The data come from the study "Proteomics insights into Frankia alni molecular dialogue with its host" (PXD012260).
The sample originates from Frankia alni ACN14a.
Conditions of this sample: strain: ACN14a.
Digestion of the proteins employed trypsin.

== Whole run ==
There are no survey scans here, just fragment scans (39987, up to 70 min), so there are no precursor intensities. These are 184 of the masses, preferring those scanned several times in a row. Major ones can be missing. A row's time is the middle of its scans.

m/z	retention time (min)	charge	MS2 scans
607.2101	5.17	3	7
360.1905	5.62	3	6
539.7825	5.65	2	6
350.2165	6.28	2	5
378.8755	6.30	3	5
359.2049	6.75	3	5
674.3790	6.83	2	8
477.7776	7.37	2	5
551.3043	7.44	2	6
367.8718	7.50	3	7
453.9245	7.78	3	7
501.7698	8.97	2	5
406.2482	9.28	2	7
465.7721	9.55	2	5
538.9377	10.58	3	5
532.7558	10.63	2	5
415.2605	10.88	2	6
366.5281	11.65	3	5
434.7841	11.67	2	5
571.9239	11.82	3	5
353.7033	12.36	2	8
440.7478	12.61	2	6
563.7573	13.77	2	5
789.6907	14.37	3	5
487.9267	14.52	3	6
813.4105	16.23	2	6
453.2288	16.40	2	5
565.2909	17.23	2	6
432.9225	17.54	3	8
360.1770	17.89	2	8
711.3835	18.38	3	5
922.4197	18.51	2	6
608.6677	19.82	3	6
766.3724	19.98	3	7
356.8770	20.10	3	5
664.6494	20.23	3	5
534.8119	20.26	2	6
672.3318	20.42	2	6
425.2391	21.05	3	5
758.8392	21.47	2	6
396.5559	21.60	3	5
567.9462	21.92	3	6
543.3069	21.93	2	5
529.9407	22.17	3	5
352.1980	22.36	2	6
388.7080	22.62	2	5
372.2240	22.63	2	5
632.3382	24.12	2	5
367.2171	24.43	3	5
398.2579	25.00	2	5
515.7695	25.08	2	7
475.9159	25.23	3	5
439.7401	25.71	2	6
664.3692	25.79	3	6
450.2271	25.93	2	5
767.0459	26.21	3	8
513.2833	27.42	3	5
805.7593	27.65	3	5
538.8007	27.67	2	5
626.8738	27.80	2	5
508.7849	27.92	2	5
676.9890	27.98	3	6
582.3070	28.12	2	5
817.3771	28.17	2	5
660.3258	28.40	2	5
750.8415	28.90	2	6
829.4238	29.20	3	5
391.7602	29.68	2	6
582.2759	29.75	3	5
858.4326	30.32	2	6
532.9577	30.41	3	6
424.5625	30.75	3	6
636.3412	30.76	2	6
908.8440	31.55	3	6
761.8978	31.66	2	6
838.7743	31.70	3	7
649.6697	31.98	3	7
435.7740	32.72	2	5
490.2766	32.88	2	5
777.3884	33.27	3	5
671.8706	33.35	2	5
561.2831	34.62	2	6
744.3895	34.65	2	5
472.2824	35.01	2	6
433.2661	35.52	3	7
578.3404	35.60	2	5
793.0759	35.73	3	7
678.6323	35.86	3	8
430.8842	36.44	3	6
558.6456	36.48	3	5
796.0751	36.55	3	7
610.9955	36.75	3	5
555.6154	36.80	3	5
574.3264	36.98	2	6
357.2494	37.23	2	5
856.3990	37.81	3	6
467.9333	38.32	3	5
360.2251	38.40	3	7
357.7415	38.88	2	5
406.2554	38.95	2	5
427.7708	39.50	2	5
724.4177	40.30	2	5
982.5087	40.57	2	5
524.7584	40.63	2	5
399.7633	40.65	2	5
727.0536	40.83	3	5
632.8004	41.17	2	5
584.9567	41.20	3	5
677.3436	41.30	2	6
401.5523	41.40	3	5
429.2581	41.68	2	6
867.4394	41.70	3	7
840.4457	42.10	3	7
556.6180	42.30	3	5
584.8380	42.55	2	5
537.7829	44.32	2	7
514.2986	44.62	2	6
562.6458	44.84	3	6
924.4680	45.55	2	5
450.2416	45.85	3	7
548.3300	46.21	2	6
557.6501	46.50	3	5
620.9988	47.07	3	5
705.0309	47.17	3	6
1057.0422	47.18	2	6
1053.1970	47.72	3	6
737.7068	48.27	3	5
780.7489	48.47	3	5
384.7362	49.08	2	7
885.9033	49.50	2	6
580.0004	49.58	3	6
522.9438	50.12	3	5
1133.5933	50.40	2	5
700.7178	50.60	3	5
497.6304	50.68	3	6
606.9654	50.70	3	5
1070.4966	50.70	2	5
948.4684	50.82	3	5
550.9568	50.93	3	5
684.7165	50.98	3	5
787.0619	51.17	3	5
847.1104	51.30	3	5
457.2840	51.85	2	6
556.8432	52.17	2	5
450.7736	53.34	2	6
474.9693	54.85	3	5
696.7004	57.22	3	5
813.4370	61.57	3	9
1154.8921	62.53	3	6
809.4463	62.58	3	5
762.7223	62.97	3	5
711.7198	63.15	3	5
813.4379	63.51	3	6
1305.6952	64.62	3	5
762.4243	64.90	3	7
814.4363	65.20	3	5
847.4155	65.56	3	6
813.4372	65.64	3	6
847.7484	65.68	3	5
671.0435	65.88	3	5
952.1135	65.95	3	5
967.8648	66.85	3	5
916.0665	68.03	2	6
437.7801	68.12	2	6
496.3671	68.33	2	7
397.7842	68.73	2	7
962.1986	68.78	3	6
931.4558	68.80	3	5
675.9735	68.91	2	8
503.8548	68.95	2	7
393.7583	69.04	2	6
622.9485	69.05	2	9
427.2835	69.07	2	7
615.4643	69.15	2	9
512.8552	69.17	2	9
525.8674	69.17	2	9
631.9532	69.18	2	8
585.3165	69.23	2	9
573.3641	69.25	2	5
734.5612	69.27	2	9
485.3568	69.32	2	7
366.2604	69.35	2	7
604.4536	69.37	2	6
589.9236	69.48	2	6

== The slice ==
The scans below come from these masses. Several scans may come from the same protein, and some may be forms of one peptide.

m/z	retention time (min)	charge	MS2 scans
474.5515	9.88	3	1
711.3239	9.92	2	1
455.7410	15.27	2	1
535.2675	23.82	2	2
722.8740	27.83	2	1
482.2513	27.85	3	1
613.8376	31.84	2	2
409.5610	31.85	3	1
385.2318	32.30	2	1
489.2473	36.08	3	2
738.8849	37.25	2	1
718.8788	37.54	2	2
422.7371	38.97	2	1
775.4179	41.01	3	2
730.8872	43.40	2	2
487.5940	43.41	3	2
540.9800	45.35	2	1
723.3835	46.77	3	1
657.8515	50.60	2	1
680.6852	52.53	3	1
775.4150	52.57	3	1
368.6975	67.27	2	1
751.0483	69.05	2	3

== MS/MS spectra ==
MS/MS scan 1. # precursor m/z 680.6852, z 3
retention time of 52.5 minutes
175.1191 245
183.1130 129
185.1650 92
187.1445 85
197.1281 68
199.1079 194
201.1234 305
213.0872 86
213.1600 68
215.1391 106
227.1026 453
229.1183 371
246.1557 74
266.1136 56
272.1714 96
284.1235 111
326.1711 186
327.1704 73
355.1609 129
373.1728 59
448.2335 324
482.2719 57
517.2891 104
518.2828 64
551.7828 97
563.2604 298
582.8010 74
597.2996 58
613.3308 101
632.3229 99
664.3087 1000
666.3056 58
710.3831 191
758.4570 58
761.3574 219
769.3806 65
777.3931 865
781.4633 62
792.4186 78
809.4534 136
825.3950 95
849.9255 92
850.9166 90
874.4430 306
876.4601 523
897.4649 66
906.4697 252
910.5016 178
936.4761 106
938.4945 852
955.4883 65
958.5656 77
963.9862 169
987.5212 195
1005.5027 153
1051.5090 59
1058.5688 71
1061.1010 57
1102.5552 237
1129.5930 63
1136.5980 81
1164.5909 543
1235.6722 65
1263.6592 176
Marked peaks: y1 175.1191 | internal VL-CO 185.1650 | internal LT-CO 187.1445 | internal PV 197.1281 | internal EP-CO 199.1079 | a2 201.1234 | internal VL 213.1600 | internal LT 215.1391 | internal EP 227.1026 | b2 229.1183 | internal PVE 326.1711 | y3 448.2335 | internal LDRP 482.2719 | b9++ 518.2828 | y9++ 551.7828 | y4 563.2604 | b10++ 582.8010 | b5 613.3308 | y5 664.3087 | b6 710.3831 | y6 777.3931 | y13++ 792.4186 | b7 809.4534 | y14++ 849.9255 | y7 876.4601 | y15-H2O++ 897.4649 | y15++ 906.4697 | a8 910.5016 | b8 938.4945 | y16++ 963.9862 | y8 1005.5027 | y9 1102.5552 | a10 1136.5980 | b10 1164.5909 | a11 1235.6722 | b11 1263.6592
Rank 1: LDLDRPVEPEVLTDC[Carbamidomethyl]LR
Posterior probability: 0.99
Alternative assignments: none found
Protein: Oxidoreductase (FRAAL0401, Q0RTM2)

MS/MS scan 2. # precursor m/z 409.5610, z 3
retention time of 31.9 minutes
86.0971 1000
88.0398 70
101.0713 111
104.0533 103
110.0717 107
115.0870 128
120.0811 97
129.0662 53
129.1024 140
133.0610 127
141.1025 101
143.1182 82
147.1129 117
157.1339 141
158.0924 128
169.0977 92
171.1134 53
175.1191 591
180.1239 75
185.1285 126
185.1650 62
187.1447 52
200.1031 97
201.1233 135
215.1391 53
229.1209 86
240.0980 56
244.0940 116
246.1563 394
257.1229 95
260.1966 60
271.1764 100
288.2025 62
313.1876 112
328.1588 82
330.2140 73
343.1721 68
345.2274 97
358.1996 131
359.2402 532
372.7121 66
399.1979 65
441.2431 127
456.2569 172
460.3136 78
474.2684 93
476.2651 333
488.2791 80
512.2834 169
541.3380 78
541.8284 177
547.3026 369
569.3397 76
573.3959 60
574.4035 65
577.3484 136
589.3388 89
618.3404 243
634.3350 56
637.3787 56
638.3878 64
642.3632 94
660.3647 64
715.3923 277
Marked peaks: immonium L/I 86.0971 | immonium Q 101.0713 | immonium M 104.0533 | internal AG 129.0662 | internal AP-CO 141.1025 | a2 157.1339 | y1-NH3 158.0924 | internal AP 169.0977 | y1 175.1191 | b2 185.1285 | internal AQ 200.1031 | internal QQ 257.1229 | y2-NH3 271.1764 | y2 288.2025 | b3 313.1876 | internal AQQ 328.1588 | y7++ 358.1996 | internal AQQA 399.1979 | b4 441.2431 | y4 476.2651 | b5 512.2834 | y5 547.3026 | y6 618.3404 | y7 715.3923
Rank 1: IAQQAPAAGMLR
Posterior probability: 0.99
Alternative assignments: none found
Protein: Oxidoreductase (FRAAL0401, Q0RTM2)
Probably mixed in: GRELIATELAR (3+, m/z 410.24): y2 246.1563 | b3 343.1721 | y3 359.2402 | b4 456.2569 | y4 488.2791 | b5 569.3397 | y6 660.3647

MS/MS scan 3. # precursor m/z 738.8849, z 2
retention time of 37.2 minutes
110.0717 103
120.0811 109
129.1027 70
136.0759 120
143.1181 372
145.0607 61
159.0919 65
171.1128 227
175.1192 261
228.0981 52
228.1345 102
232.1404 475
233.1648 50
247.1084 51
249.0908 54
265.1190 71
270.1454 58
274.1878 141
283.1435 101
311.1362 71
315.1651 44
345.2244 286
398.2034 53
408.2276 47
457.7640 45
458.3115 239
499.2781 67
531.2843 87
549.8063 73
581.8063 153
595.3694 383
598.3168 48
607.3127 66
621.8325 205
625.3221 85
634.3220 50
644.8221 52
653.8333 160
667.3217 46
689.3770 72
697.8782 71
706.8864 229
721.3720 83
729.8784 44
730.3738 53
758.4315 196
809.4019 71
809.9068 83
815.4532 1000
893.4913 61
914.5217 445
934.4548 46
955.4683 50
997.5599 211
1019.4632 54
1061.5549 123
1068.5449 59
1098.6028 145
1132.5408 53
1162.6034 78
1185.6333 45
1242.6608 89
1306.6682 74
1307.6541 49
Marked peaks: immonium H 110.0717 | immonium Y 136.0759 | a2 143.1181 | internal GS 145.0607 | b2 171.1128 | y1 175.1192 | b3 228.1345 | y2 232.1404 | internal TM[Oxidation] 249.0908 | b4 315.1651 | y3 345.2244 | b5-H2O 398.2034 | y7++ 408.2276 | y8++ 457.7640 | y4 458.3115 | y9++ 531.2843 | y10-CH4SO++ 549.8063 | y10++ 581.8063 | y5 595.3694 | b7-CH4SO 598.3168 | y12-CH4SO++ 621.8325 | y11++ 625.3221 | y12-H2O++ 644.8221 | y12++ 653.8333 | precursor-CH4SO++ 706.8864 | precursor-H2O++ 729.8784 | precursor-NH3++ 730.3738 | y6 758.4315 | y7 815.4532 | y8 914.5217 | b10-CH4SO 955.4683 | y9-CH4SO 997.5599 | b10 1019.4632 | y9 1061.5549 | b11-CH4SO 1068.5449 | y10-CH4SO 1098.6028 | b11 1132.5408 | y10 1162.6034 | y11-CH4SO 1185.6333 | y12-CH4SO 1242.6608 | y12 1306.6682
Rank 1: GLGSTM[Oxidation]VGYHLIGR
Posterior probability: 0.99
Alternative assignments: none found
Protein: Oxidoreductase (FRAAL0401, Q0RTM2)

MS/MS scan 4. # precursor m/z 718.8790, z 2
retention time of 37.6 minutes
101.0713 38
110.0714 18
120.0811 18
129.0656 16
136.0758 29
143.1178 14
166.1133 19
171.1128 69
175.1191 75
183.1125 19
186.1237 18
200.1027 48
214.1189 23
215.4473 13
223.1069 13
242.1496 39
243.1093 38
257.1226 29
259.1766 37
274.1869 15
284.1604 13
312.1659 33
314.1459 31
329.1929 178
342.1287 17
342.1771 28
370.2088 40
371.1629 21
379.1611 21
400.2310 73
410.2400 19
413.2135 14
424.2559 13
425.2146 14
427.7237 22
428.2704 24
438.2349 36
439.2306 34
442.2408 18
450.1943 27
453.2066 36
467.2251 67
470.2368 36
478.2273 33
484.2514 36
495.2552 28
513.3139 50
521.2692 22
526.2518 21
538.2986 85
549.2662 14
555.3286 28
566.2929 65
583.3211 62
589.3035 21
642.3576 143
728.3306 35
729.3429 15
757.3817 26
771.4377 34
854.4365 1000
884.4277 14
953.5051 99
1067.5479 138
Marked peaks: immonium Q 101.0713 | internal GA 129.0656 | a2 143.1178 | b2 171.1128 | y1 175.1191 | internal NV-CO 186.1237 | internal AQ 200.1027 | internal NV 214.1189 | b3 242.1496 | internal QN 243.1093 | internal GAQ 257.1226 | y3-NH3 312.1659 | internal AQN 314.1459 | y3 329.1929 | internal PDE 342.1287 | internal QNV 342.1771 | b4 370.2088 | y4 400.2310 | internal AQNV 413.2135 | y8++ 427.7237 | internal QNVP 439.2306 | b5-NH3 467.2251 | b5 484.2514 | y5 513.3139 | internal PDELA 526.2518 | a6 555.3286 | b6-NH3 566.2929 | b6 583.3211 | y11-H2O++ 589.3035 | y6 642.3576 | y7 757.3817 | y8 854.4365 | y9 953.5051 | y10 1067.5479
Rank 1: LGAQNVPDELAPGR
Posterior probability: 0.99
Alternative assignments: none found
Protein: Methionyl-tRNA formyltransferase (fmt, Q0RF89)

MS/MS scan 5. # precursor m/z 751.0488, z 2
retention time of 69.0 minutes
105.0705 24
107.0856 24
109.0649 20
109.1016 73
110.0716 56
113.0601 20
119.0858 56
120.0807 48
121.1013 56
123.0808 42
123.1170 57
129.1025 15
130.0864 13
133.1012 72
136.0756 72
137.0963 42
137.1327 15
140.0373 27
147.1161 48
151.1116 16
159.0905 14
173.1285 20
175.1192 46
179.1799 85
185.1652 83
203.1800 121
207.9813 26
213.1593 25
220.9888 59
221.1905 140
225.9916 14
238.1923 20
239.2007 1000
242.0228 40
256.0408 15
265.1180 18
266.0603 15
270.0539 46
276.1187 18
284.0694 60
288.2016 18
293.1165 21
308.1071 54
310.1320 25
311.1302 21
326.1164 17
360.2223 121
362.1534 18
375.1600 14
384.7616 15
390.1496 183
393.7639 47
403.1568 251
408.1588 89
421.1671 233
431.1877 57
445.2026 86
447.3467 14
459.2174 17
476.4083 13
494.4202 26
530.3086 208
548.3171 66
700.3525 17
Marked peaks: no assignments
Rank 1: no reliable match

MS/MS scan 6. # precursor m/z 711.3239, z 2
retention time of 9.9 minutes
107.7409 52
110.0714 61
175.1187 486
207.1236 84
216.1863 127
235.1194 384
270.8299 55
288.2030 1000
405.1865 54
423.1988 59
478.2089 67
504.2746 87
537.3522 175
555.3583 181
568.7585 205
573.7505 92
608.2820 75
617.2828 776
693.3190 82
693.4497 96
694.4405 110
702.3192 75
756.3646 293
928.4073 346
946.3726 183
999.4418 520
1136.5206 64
Marked peaks: immonium H 110.0714 | y1 175.1187 | internal PH-CO 207.1236 | internal PH 235.1194 | y2 288.2030 | b4-H2O 405.1865 | b4 423.1988 | y4 504.2746 | y10++ 568.7585 | y11-H2O++ 608.2820 | y11++ 617.2828 | precursor-H2O++ 702.3192 | y6 756.3646 | y8 928.4073 | y9 999.4418 | y10 1136.5206
Rank 1: STPHAGDHDTDLR
Posterior probability: 0.99
Alternative assignments: none found
Protein: Proline iminopeptidase (pip, Q0RT91)

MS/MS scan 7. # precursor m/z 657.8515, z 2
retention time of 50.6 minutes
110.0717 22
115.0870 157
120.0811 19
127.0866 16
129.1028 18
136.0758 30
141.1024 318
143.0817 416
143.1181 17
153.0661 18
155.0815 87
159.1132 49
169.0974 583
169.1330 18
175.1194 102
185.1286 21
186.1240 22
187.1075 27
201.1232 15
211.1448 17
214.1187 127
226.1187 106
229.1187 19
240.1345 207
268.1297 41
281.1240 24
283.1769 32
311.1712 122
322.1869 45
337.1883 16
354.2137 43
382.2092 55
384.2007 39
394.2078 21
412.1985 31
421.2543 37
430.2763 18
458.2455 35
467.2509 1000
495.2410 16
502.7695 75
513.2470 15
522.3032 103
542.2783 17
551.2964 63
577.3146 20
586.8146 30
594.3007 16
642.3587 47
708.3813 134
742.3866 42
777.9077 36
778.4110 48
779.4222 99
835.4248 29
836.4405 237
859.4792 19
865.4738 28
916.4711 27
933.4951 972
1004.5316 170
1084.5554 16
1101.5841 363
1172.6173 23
Marked peaks: a2 115.0870 | immonium F 120.0811 | internal PG-CO 127.0866 | internal AP-CO 141.1024 | b2 143.0817 | internal PG 155.0815 | internal AP 169.0974 | y1 175.1194 | a3 186.1240 | internal TV 201.1232 | b3 214.1187 | internal APG 226.1187 | internal AAP 240.1345 | a4 283.1769 | b4 311.1712 | y2 322.1869 | internal APAP 337.1883 | a5 354.2137 | b5 382.2092 | internal PAPGA 394.2078 | internal PGAW 412.1985 | y3 421.2543 | y8-H2O++ 458.2455 | y8++ 467.2509 | y9++ 502.7695 | internal PGAWT 513.2470 | y4 522.3032 | y10++ 551.2964 | y11++ 586.8146 | y5 708.3813 | y6 779.4222 | y7 836.4405 | y8-NH3 916.4711 | y8 933.4951 | y9 1004.5316 | y10-NH3 1084.5554 | y10 1101.5841 | y11 1172.6173
Rank 1: AAAPAPGAWTVFR
Posterior probability: 0.99
Alternative assignments: none found
Protein: Methionyl-tRNA formyltransferase (fmt, Q0RF89)

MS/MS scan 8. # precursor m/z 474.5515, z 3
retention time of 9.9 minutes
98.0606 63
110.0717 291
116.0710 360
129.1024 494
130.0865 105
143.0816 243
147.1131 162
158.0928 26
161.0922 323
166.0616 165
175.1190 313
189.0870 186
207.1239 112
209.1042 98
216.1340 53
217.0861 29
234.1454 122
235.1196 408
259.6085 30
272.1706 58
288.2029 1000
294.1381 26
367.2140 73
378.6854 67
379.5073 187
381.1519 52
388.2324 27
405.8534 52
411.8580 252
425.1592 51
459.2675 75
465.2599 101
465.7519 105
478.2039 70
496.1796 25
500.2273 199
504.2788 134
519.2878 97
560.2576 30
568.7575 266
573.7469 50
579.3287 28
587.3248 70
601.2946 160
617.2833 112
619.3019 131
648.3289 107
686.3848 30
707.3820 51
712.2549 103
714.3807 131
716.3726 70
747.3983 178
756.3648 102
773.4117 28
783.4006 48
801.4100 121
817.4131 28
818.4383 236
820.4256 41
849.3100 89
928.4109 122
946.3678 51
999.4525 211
The same neutral mass as scan 6, in a different charge state and at about the same time. Shared peaks include that scan's y1, y2, y4, y6, y8, y9, y10++ and y11++.
Marked peaks: immonium H 110.0717 | y1-NH3 158.0928 | a2 161.0922 | y1 175.1190 | b2 189.0870 | internal PH-CO 207.1239 | internal HA 209.1042 | internal PH 235.1196 | y2 288.2029 | y6++ 378.6854 | y10+++ 379.5073 | internal HAGD 381.1519 | y11+++ 411.8580 | internal PHAGD 478.2039 | y9++ 500.2273 | y4 504.2788 | y10++ 568.7575 | y5-H2O 601.2946 | y11++ 617.2833 | y5 619.3019 | y6 756.3648 | y8 928.4109 | y9 999.4525
Rank 1: STPHAGDHDTDLR
Posterior probability: 0.99
Alternative assignments: none found
Protein: Proline iminopeptidase (pip, Q0RT91)
Probably mixed in: KAVEGSLSR (2+, m/z 473.77): y5 519.2878 | y6 648.3289 | y7 747.3983 | y8 818.4383

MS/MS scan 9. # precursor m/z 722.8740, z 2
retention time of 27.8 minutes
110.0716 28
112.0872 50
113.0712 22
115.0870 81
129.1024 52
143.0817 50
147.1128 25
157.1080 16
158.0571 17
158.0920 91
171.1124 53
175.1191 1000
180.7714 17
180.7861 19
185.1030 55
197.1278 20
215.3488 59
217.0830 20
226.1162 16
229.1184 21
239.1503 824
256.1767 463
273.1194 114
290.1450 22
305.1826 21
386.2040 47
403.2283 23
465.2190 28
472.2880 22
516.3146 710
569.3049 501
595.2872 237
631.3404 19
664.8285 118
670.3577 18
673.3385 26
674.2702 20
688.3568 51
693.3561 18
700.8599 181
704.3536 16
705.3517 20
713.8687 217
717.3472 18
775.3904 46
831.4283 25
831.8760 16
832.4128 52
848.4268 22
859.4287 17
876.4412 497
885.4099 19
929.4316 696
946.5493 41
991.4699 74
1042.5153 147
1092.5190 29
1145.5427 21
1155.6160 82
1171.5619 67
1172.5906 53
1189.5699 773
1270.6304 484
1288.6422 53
Marked peaks: immonium R-NH3 112.0872 | y1-H2O 157.1080 | y1-NH3 158.0920 | y1 175.1191 | internal TD 217.0830 | internal DL 229.1184 | b2-NH3 239.1503 | b2 256.1767 | y2-NH3 273.1194 | y2 290.1450 | y3-NH3 386.2040 | y3 403.2283 | b9++ 465.2190 | y4 516.3146 | b5 569.3049 | y11++ 595.2872 | y5 631.3404 | y12-NH3++ 664.8285 | b6 670.3577 | y12++ 673.3385 | y6 688.3568 | precursor-H2O++ 713.8687 | y7 775.3904 | y8 876.4412 | b9 929.4316 | y9 991.4699 | b10 1042.5153 | y10 1092.5190 | y11-H2O 1171.5619 | y11 1189.5699 | b12 1270.6304
Rank 1: VRPTDTSGDLLDR
Posterior probability: 0.99
Alternative assignments: none found
Protein: Methionyl-tRNA formyltransferase (fmt, Q0RF89)

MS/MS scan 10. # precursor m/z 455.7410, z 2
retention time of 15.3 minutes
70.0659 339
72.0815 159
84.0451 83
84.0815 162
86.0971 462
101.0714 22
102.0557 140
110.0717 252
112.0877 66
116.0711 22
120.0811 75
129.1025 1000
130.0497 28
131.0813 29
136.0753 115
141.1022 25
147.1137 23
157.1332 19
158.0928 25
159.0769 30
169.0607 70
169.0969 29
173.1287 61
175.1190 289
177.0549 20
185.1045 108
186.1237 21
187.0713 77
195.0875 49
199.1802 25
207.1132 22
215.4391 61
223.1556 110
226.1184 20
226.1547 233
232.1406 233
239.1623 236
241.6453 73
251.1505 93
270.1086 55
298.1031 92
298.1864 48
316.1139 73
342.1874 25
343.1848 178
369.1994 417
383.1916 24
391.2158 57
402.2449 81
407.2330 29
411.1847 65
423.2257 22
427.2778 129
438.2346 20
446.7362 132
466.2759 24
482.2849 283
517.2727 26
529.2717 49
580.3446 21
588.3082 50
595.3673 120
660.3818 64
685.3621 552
Marked peaks: immonium E-H2O 84.0451 | immonium L/I 86.0971 | a1 102.0557 | immonium H 110.0717 | immonium R-NH3 112.0877 | y1-NH3 158.0928 | a2 159.0769 | b2-H2O 169.0607 | y1 175.1190 | b2 187.0713 | y2 232.1406 | y4++ 241.6453 | b3-H2O 298.1031 | y5++ 298.1864 | b3 316.1139 | y3 369.1994 | y7++ 391.2158 | b4-H2O 411.1847 | precursor-H2O++ 446.7362 | y4 482.2849 | y5 595.3673
Rank 1: EGELLHGR
Posterior probability: 0.99
Alternative assignments: none found
Protein: Calcineurin-like phosphoesterase domain-containing protein (FRAAL3006, Q0RLF4)

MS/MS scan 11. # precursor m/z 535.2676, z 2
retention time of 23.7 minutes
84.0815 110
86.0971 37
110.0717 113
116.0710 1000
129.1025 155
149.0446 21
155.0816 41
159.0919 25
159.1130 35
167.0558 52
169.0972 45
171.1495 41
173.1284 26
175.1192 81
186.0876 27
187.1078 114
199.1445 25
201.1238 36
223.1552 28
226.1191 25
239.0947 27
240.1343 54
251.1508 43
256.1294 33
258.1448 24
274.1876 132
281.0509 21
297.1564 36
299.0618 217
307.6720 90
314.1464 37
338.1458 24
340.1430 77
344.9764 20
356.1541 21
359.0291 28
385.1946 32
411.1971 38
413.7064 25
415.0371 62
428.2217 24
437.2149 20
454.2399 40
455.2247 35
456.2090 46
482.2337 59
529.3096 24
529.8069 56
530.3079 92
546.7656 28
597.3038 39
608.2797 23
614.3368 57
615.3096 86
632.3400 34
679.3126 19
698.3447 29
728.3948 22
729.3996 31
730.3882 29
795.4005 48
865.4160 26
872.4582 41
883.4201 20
Marked peaks: y1 116.0710 | a2 159.1130 | b2-H2O 169.0972 | internal GAG 186.0876 | b2 187.1078 | y3-H2O 226.1191 | b3-H2O 240.1343 | internal SPA 256.1294 | b3 258.1448 | internal PAGA 297.1564 | internal PAGAGG 411.1971 | b6-H2O 455.2247 | y8 597.3038 | b9 698.3447 | b12-H2O 865.4160 | b12 883.4201
Rank 1: VSAAGSPAGAGGAP
Posterior probability: 0.90
Alternative assignments: none found
Protein: Methionyl-tRNA formyltransferase (fmt, Q0RF89)

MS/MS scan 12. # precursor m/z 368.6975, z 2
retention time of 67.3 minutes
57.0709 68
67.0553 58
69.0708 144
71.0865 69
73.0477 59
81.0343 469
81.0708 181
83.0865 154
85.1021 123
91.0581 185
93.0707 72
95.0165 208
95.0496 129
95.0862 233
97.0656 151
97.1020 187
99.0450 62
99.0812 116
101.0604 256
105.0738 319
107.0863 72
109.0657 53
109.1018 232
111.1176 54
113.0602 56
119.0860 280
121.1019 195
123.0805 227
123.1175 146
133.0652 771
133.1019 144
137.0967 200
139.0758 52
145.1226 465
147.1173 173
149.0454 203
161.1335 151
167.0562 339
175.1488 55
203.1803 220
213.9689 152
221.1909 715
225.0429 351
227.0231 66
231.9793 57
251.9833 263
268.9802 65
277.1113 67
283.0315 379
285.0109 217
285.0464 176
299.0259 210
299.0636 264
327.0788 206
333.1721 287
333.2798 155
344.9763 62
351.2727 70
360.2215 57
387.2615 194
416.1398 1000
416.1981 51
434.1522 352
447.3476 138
Marked peaks: no assignments
Rank 1: TVAEVAF
Posterior probability: 0.30
Alternative assignments: something unlisted (0.70)
Protein: N5, N10-methylenetetrahydromethanopterin reductase-related protein (FRAAL2834, Q0RLX5), if the peptide is right

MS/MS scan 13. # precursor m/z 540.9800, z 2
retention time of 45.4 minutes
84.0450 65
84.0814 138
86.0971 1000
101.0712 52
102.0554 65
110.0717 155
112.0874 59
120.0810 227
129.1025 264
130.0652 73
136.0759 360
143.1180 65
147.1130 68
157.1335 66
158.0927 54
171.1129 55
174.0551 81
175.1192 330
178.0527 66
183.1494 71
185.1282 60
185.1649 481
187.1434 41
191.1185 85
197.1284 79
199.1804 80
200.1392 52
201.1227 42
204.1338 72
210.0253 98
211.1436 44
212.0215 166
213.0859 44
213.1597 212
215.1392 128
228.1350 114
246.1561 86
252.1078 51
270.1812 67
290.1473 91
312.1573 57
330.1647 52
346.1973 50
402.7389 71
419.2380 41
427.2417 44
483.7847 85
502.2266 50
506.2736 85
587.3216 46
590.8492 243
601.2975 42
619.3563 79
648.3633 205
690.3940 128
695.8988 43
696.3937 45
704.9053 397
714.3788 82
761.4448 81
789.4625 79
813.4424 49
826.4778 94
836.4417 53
Marked peaks: no assignments
Rank 1: no peptide assigned

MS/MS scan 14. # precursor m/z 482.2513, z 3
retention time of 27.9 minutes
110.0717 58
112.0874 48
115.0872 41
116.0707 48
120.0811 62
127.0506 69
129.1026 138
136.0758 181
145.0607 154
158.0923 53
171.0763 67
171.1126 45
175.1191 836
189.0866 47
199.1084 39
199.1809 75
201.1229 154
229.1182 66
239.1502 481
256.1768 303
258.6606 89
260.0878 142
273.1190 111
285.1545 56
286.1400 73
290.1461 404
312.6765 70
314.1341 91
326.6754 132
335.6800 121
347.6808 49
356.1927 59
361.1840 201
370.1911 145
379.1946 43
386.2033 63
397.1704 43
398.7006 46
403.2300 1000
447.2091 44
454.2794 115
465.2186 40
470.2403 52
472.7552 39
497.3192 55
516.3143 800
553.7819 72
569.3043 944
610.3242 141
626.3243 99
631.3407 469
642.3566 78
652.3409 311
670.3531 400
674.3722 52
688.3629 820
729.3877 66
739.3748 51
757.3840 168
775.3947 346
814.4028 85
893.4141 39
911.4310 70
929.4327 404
Same neutral mass as scan 9, in a different charge state and at about the same time. Shared peaks include that scan's b9++, y1, y2, y3, y4, y5, y6 and y7.
Marked peaks: immonium R-NH3 112.0874 | b2-NH3++ 120.0811 | internal SG-H2O 127.0506 | internal SG 145.0607 | y1-NH3 158.0923 | internal TS-H2O 171.0763 | internal PT-CO 171.1126 | y1 175.1191 | internal TS 189.0866 | internal PT 199.1084 | internal DL-CO 201.1229 | internal DL 229.1182 | b2-NH3 239.1502 | b2 256.1768 | y4++ 258.6606 | internal SGD 260.0878 | y2-NH3 273.1190 | b5++ 285.1545 | internal GDL 286.1400 | y2 290.1461 | internal PTD 314.1341 | b6-H2O++ 326.6754 | b6++ 335.6800 | b7-H2O++ 370.1911 | b7++ 379.1946 | y3-NH3 386.2033 | b8-H2O++ 398.7006 | y3 403.2300 | b4 454.2794 | b9++ 465.2186 | y4 516.3143 | b5 569.3043 | y5 631.3407 | a6 642.3566 | b6-H2O 652.3409 | b6 670.3531 | y6 688.3629 | a7 729.3877 | b7-H2O 739.3748 | b7 757.3840 | y7 775.3947 | b8 814.4028 | b9 929.4327
Rank 1: VRPTDTSGDLLDR
Posterior probability: 0.99
Alternative assignments: none found
Protein: Methionyl-tRNA formyltransferase (fmt, Q0RF89)

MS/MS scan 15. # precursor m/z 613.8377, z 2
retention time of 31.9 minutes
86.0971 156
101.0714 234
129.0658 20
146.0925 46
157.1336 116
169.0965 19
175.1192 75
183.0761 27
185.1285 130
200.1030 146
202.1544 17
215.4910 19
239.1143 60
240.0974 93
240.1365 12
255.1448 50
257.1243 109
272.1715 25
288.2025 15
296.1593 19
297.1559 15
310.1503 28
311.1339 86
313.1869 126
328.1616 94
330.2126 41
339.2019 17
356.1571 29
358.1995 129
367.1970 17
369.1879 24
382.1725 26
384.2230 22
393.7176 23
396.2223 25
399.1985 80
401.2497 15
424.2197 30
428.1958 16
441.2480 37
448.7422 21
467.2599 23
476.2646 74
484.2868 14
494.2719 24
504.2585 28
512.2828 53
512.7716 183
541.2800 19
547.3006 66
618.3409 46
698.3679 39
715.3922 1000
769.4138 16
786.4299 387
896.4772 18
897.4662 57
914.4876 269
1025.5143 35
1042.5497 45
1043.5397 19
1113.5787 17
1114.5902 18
The same neutral mass as scan 2, in a different charge state and at about the same time. The peaks in common include scan 2's b5, y1, y2, y4, y5, y6, y7 and y7++.
Marked peaks: immonium L/I 86.0971 | immonium Q 101.0714 | internal AG 129.0658 | a2 157.1336 | internal AP 169.0965 | y1 175.1192 | b2 185.1285 | internal AQ 200.1030 | internal APA 240.1365 | internal QQ 257.1243 | y2 288.2025 | b3-NH3 296.1593 | internal QAP 297.1559 | b3 313.1869 | internal AQQ 328.1616 | y7++ 358.1995 | y8++ 393.7176 | internal AQQA 399.1985 | b4-NH3 424.2197 | internal PAAGM 428.1958 | b4 441.2480 | y4 476.2646 | a5 484.2868 | b5-H2O 494.2719 | b5 512.2828 | internal PAAGML 541.2800 | y5 547.3006 | y6 618.3409 | y7-NH3 698.3679 | y7 715.3922 | y8 786.4299 | y9-NH3 897.4662 | y9 914.4876 | y10-NH3 1025.5143 | y10 1042.5497 | y11 1113.5787 | y11 M+1 1114.5902
Rank 1: IAQQAPAAGMLR
Posterior probability: 0.99
Alternative assignments: none found
Protein: Oxidoreductase (FRAAL0401, Q0RTM2)

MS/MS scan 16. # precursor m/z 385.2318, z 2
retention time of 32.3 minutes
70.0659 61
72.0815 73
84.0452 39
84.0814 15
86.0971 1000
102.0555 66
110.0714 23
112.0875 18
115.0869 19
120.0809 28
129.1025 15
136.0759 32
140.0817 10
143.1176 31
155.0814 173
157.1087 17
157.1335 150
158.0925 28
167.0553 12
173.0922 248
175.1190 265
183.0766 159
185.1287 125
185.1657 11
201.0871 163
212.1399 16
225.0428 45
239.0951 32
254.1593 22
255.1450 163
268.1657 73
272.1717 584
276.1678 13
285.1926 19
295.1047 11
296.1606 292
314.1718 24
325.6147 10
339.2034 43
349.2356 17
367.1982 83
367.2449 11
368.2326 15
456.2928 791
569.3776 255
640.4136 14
Marked peaks: immonium P 70.0659 | immonium E-H2O 84.0452 | immonium L/I 86.0971 | a1 102.0555 | immonium R-NH3 112.0875 | y1-H2O 157.1087 | internal AL-CO 157.1335 | y1-NH3 158.0925 | a2 173.0922 | y1 175.1190 | b2-H2O 183.0766 | internal AL 185.1287 | b2 201.0871 | y2-H2O 254.1593 | y2-NH3 255.1450 | y2 272.1717 | y5++ 285.1926 | b3-H2O 296.1606 | b3 314.1718 | b4-H2O 367.1982 | y3-H2O 367.2449 | y3-NH3 368.2326 | y4 456.2928 | y5 569.3776 | y6 640.4136
Rank 1: EALAIPR
Posterior probability: 0.99
Alternative assignments: none found
Protein: Methionyl-tRNA formyltransferase (fmt, Q0RF89)

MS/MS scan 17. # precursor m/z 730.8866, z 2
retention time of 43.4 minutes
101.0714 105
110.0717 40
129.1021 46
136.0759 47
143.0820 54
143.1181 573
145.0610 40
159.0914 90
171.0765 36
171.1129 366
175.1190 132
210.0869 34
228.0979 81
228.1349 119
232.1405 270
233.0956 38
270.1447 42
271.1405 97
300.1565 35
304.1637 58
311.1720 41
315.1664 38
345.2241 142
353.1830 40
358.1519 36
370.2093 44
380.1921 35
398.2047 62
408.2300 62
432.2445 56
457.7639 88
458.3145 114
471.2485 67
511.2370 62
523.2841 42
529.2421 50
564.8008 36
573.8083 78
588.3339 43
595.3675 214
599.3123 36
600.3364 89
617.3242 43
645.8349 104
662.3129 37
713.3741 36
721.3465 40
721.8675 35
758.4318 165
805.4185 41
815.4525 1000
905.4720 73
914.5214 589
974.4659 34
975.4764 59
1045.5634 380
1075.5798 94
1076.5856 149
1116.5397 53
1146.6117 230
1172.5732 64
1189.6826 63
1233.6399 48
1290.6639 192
Against scan 3, this peptide measures about 16.00 Da lighter. Shared peaks include that scan's y2, y3, y5, y6, y7, y7++, y8 and y8++. Moved by the same mass, divided by the ion's charge: scan 3's y9 to 1045.5634, y9++ to 523.2841, y10 to 1146.6117, y10++ to 573.8083, y11++ to 617.3242.
Marked peaks: immonium H 110.0717 | immonium Y 136.0759 | a2 143.1181 | internal GS 145.0610 | b2 171.1129 | y1 175.1190 | b3 228.1349 | y2 232.1405 | internal TM 233.0956 | b4 315.1664 | y3 345.2241 | internal GYH 358.1519 | b5-H2O 398.2047 | y7++ 408.2300 | y8++ 457.7639 | y9++ 523.2841 | b6-H2O 529.2421 | y10-H2O++ 564.8008 | y10++ 573.8083 | y5 595.3675 | y11++ 617.3242 | y12++ 645.8349 | y6 758.4318 | y7 815.4525 | y8 914.5214 | y9 1045.5634 | y10 1146.6117 | y11 1233.6399 | y12 1290.6639
Rank 1: GLGSTMVGYHLIGR
Posterior probability: 0.99
Alternative assignments: none found
Protein: Oxidoreductase (FRAAL0401, Q0RTM2)

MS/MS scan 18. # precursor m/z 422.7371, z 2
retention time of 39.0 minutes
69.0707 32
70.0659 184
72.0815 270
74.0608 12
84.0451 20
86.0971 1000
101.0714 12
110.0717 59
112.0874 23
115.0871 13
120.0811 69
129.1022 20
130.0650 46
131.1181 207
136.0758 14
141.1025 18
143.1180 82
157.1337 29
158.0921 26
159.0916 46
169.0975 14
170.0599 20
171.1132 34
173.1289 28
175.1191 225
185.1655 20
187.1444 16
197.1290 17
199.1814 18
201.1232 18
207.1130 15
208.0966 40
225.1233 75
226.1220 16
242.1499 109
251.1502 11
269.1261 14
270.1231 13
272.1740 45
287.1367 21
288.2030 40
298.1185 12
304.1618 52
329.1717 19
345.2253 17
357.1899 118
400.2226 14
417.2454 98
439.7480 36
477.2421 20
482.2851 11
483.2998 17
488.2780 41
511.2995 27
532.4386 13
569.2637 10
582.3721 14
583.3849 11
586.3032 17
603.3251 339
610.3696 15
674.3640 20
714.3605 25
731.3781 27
Marked peaks: immonium V 72.0815 | immonium E-H2O 84.0451 | immonium L/I 86.0971 | immonium R-NH3 112.0874 | a2 143.1180 | y1-NH3 158.0921 | immonium W 159.0916 | b2 171.1132 | y1 175.1191 | y5-NH3++ 329.1717 | b3 357.1899 | y4 488.2780 | y5 674.3640
Rank 1: VAWELAR
Posterior probability: 0.70
Alternative assignments: something unlisted (0.30)
Protein: Proline iminopeptidase (pip, Q0RT91), if the peptide is right

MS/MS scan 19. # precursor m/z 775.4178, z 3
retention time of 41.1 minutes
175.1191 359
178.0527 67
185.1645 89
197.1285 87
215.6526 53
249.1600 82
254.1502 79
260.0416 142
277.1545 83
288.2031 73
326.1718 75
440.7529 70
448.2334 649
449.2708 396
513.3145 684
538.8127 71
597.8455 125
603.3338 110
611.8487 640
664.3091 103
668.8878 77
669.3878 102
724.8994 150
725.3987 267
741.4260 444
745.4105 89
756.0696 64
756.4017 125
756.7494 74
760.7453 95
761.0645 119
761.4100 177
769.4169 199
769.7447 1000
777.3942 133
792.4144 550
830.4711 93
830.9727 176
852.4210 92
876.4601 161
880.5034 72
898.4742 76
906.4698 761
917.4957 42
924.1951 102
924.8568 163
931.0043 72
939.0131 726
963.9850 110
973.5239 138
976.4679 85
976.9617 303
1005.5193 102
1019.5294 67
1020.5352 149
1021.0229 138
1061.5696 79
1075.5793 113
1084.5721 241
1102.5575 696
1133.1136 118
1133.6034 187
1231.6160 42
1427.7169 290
Relative to scan 1, this peptide measures about 284.20 Da heavier. Recurring here: scan 1's y3, y5, y6, y7, y9, y13++, y15++ and y16++. Shifted by that mass, divided by the ion's charge: that scan's b2 to 513.3145 (b4 here), b10++ to 724.8994 (b12++ here).
Marked peaks: y1 175.1191 | internal PV 197.1285 | y2 288.2031 | internal PVE 326.1718 | b7-NH3++ 440.7529 | y3 448.2334 | b7++ 449.2708 | b4 513.3145 | b9-NH3++ 538.8127 | b10-NH3++ 603.3338 | b10++ 611.8487 | y5 664.3091 | b12++ 724.8994 | b6 741.4260 | precursor-H2O+++ 769.4169 | precursor-NH3+++ 769.7447 | y6 777.3942 | y13++ 792.4144 | b14++ 830.9727 | y7 876.4601 | b7-NH3 880.5034 | y15++ 906.4698 | b16++ 939.0131 | y16++ 963.9850 | y17++ 1020.5352 | y18++ 1084.5721 | y9 1102.5575 | y12 1427.7169
Rank 1: RKLDLDRPVEPEVLTDC[Carbamidomethyl]LR
Posterior probability: 0.99
Alternative assignments: none found
Protein: Oxidoreductase (FRAAL0401, Q0RTM2)

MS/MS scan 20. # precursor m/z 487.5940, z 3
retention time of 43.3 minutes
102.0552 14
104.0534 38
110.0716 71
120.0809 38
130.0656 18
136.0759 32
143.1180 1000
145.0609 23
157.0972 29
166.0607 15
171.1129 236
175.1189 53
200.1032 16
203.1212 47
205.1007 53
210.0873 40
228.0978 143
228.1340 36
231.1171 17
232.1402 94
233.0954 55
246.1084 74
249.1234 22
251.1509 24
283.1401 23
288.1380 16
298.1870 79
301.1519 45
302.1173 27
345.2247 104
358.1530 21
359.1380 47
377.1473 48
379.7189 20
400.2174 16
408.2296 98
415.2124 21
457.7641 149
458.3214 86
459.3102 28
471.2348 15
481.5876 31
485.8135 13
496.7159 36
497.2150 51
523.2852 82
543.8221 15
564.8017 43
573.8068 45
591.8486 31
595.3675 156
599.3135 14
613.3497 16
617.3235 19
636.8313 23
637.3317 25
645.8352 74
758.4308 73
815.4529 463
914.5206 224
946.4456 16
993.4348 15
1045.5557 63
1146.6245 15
The same neutral mass as scan 17, at another charge and at about the same time. The peaks in common include scan 17's y7++, y8, y8++, y9, y9++, y10++, y11++ and y12++.
Marked peaks: immonium M 104.0534 | immonium H 110.0716 | immonium Y 136.0759 | a2 143.1180 | internal GS 145.0609 | internal VG 157.0972 | b2 171.1129 | y1 175.1189 | internal MV-CO 203.1212 | internal TM-CO 205.1007 | internal GST-H2O 228.0978 | b3 228.1340 | internal MV 231.1171 | y2 232.1402 | internal TM 233.0954 | internal GST 246.1084 | internal HL 251.1509 | internal MVG 288.1380 | y5++ 298.1870 | y3 345.2247 | internal GYH 358.1530 | internal GSTM 377.1473 | y6++ 379.7189 | y7++ 408.2296 | y8++ 457.7641 | internal GYHL 471.2348 | precursor-H2O+++ 481.5876 | y9++ 523.2852 | y10-H2O++ 564.8017 | y10++ 573.8068 | y5 595.3675 | y11++ 617.3235 | y12-H2O++ 636.8313 | y12-H2O++ M+1 637.3317 | y12++ 645.8352 | y6 758.4308 | y7 815.4529 | y8 914.5206 | y9 1045.5557
Rank 1: GLGSTMVGYHLIGR
Posterior probability: 0.99
Alternative assignments: none found
Protein: Oxidoreductase (FRAAL0401, Q0RTM2)

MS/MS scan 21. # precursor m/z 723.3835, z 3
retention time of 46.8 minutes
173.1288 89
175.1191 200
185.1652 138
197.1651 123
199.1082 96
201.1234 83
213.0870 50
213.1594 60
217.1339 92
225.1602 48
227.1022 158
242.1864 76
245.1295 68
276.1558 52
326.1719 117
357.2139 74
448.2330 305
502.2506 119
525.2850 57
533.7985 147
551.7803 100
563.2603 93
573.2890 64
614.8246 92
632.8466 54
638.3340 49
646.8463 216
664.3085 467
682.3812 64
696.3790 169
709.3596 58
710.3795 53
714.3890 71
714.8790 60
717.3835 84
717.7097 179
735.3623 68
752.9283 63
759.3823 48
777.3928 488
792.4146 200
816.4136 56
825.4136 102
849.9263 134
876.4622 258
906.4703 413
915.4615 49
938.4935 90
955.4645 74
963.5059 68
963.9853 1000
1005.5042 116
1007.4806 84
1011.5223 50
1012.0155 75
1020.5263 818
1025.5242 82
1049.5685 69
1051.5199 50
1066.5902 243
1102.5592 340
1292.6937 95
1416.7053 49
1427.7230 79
Compared with scan 1, the neutral mass is about 128.09 Da heavier. Shared peaks include that scan's y7, y8, y9, y9++, y13++, y14++, y15++ and y16++. Moved by the same mass, divided by the ion's charge: scan 1's b2 to 357.2139 (b3 here), b8 to 1066.5902 (b9 here), b10 to 1292.6937 (b11 here), b10++ to 646.8463 (b11++ here).
Marked peaks: y1 175.1191 | internal VL-CO 185.1652 | internal EP-CO 199.1082 | internal VL 213.1594 | b2-NH3 225.1602 | internal EP 227.1022 | b2 242.1864 | internal PVE 326.1719 | b3 357.2139 | y3 448.2330 | b9-NH3++ 525.2850 | b9++ 533.7985 | y9++ 551.7803 | y4 563.2603 | b11-NH3++ 638.3340 | b11++ 646.8463 | y5 664.3085 | b12++ 696.3790 | precursor-H2O+++ 717.3835 | precursor-NH3+++ 717.7097 | b13++ 752.9283 | y6-H2O 759.3823 | y6 777.3928 | y13++ 792.4146 | y14++ 849.9263 | y7 876.4622 | y15++ 906.4703 | y16-NH3++ 955.4645 | y16++ 963.9853 | y8 1005.5042 | y17-H2O++ 1011.5223 | y17-NH3++ 1012.0155 | y17++ 1020.5263 | b9-NH3 1049.5685 | b9 1066.5902 | y9 1102.5592 | b11 1292.6937 | y12 1427.7230
Rank 1: KLDLDRPVEPEVLTDC[Carbamidomethyl]LR
Posterior probability: 0.99
Alternative assignments: none found
Protein: Oxidoreductase (FRAAL0401, Q0RTM2)

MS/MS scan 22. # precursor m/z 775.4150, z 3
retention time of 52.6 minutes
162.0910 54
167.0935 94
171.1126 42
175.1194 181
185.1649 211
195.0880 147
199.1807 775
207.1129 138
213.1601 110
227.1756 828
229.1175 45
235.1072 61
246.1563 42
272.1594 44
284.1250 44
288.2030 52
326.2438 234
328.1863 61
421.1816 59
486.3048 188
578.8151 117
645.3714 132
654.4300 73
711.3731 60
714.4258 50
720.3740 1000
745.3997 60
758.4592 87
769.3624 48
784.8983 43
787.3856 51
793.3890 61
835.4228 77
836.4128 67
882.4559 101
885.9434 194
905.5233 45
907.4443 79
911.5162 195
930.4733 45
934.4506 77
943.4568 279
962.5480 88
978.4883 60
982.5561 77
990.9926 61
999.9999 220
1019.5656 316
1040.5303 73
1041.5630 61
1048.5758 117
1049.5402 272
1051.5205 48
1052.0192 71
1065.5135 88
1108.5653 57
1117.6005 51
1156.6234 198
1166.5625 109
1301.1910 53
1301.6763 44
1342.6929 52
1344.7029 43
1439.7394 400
Marked peaks: internal HG-CO 167.0935 | y1 175.1194 | internal IV-CO 185.1649 | internal HG 195.0880 | a2 199.1807 | internal IV 213.1601 | b2 227.1756 | internal LD 229.1175 | internal EPG 284.1250 | y2 288.2030 | b3 326.2438 | internal VLD 328.1863 | internal PGEH 421.1816 | y11++ 578.8151 | y6 645.3714 | y14-H2O++ 711.3731 | y14++ 720.3740 | y7 758.4592 | y15++ 784.8983 | y16++ 835.4228 | y17++ 885.9434 | y8 905.5233 | y18-H2O++ 934.4506 | y18++ 943.4568 | y9 962.5480 | b9 982.5561 | y19-H2O++ 990.9926 | y19++ 999.9999 | y10 1019.5656 | y20-H2O++ 1040.5303 | y20++ 1049.5402 | y11 1156.6234 | y13 1342.6929 | y14 1439.7394
Rank 1: IIVLDTTEPGEHGGFLGTAQLR
Posterior probability: 0.99
Alternative assignments: none found
Protein: Calcineurin-like phosphoesterase domain-containing protein (FRAAL3006, Q0RLF4)
Probably mixed in: GITITSAATTC[Carbamidomethyl]IWR (2+, m/z 775.90): b2 171.1126 | b3 272.1594 | y6 836.4128 | y7 907.4443 | y8 978.4883 | y9 1065.5135 | y10 1166.5625

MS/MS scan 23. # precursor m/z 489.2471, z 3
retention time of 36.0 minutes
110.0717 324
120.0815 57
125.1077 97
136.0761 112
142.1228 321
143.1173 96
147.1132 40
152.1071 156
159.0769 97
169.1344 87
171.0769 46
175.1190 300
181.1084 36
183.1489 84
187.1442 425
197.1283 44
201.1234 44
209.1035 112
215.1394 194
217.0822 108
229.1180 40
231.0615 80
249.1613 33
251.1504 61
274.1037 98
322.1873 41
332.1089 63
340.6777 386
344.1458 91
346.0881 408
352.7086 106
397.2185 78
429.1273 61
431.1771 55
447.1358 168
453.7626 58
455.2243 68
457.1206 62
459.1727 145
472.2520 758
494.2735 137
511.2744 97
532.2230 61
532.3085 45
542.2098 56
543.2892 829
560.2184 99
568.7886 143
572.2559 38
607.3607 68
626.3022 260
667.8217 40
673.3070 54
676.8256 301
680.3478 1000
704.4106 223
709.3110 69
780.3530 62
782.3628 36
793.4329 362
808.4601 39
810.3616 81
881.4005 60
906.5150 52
Marked peaks: immonium H 110.0717 | y1 175.1190 | internal HA-CO 181.1084 | a2 187.1442 | b2-H2O 197.1283 | internal DL-CO 201.1234 | internal HA 209.1035 | b2 215.1394 | internal TD 217.0822 | internal DL 229.1180 | internal DD 231.0615 | internal LH 251.1504 | internal LHA 322.1873 | internal TDD 332.1089 | y6++ 340.6777 | internal DDL 344.1458 | internal DDD 346.0881 | y7++ 397.2185 | internal TDDD 447.1358 | y8++ 453.7626 | y4-NH3 455.2243 | internal DDDL 459.1727 | y4 472.2520 | y9++ 511.2744 | a5 532.2230 | b5-H2O 542.2098 | y5 543.2892 | b5 560.2184 | y10++ 568.7886 | y11++ 626.3022 | y12-H2O++ 667.8217 | b6 673.3070 | y12++ 676.8256 | y6 680.3478 | y7 793.4329 | y8 906.5150
Rank 1: LTDDDLLHAPAER
Posterior probability: 0.99
Alternative assignments: none found
Protein: Methionyl-tRNA formyltransferase (fmt, Q0RF89)
Probably mixed in: TGDPLGYVR (2+, m/z 489.26): b2 159.0769 | b3 274.1037 | y4 494.2735 | y5 607.3607 | y6 704.4106

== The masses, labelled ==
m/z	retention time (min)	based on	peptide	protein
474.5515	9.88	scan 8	STPHAGDHDTDLR	pip
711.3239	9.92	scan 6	STPHAGDHDTDLR	pip
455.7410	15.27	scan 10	EGELLHGR	Calcineurin-like phosphoesterase domain-containing protein (Q0RLF4)
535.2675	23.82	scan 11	VSAAGSPAGAGGAP	fmt
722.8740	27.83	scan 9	VRPTDTSGDLLDR	fmt
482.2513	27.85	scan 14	VRPTDTSGDLLDR	fmt
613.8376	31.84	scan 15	IAQQAPAAGMLR	Oxidoreductase (Q0RTM2)
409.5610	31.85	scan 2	IAQQAPAAGMLR	Oxidoreductase (Q0RTM2)
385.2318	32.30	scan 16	EALAIPR	fmt
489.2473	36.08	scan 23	LTDDDLLHAPAER	fmt
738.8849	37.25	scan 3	GLGSTM[Oxidation]VGYHLIGR	Oxidoreductase (Q0RTM2)
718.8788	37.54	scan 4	LGAQNVPDELAPGR	fmt
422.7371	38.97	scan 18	VAWELAR (uncertain)	pip, if the peptide is right
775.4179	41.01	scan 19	RKLDLDRPVEPEVLTDC[Carbamidomethyl]LR	Oxidoreductase (Q0RTM2)
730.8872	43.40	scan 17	GLGSTMVGYHLIGR	Oxidoreductase (Q0RTM2)
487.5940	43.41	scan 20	GLGSTMVGYHLIGR	Oxidoreductase (Q0RTM2)
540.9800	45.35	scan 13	unlabelled	-
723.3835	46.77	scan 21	KLDLDRPVEPEVLTDC[Carbamidomethyl]LR	Oxidoreductase (Q0RTM2)
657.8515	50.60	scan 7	AAAPAPGAWTVFR	fmt
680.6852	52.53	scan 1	LDLDRPVEPEVLTDC[Carbamidomethyl]LR	Oxidoreductase (Q0RTM2)
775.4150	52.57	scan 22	IIVLDTTEPGEHGGFLGTAQLR	Calcineurin-like phosphoesterase domain-containing protein (Q0RLF4)
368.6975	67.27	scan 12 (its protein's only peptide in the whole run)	TVAEVAF (only a guess)	N5, N10-methylenetetrahydromethanopterin reductase-related protein (Q0RLX5), if the peptide is right (rests on one peptide)
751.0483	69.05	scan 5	unlabelled	-

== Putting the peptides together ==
- Scans 1, 2, 3, 15, 17, 19, 20 and 21: 5 peptides of Oxidoreductase (FRAAL0401, Q0RTM2). These scans cover residues 19-49 and 144-157 of its 208 residues.
- Scans 4, 7, 9, 11, 14, 16 and 23: 6 peptides of Methionyl-tRNA formyltransferase (fmt, Q0RF89). These scans cover residues 95-101, 156-168, 227-239, 250-263 and 305-331 of its 331 residues.
- Scans 10 and 22: 2 peptides of Calcineurin-like phosphoesterase domain-containing protein (FRAAL3006, Q0RLF4). These scans cover residues 27-34 and 129-150 of its 286 residues.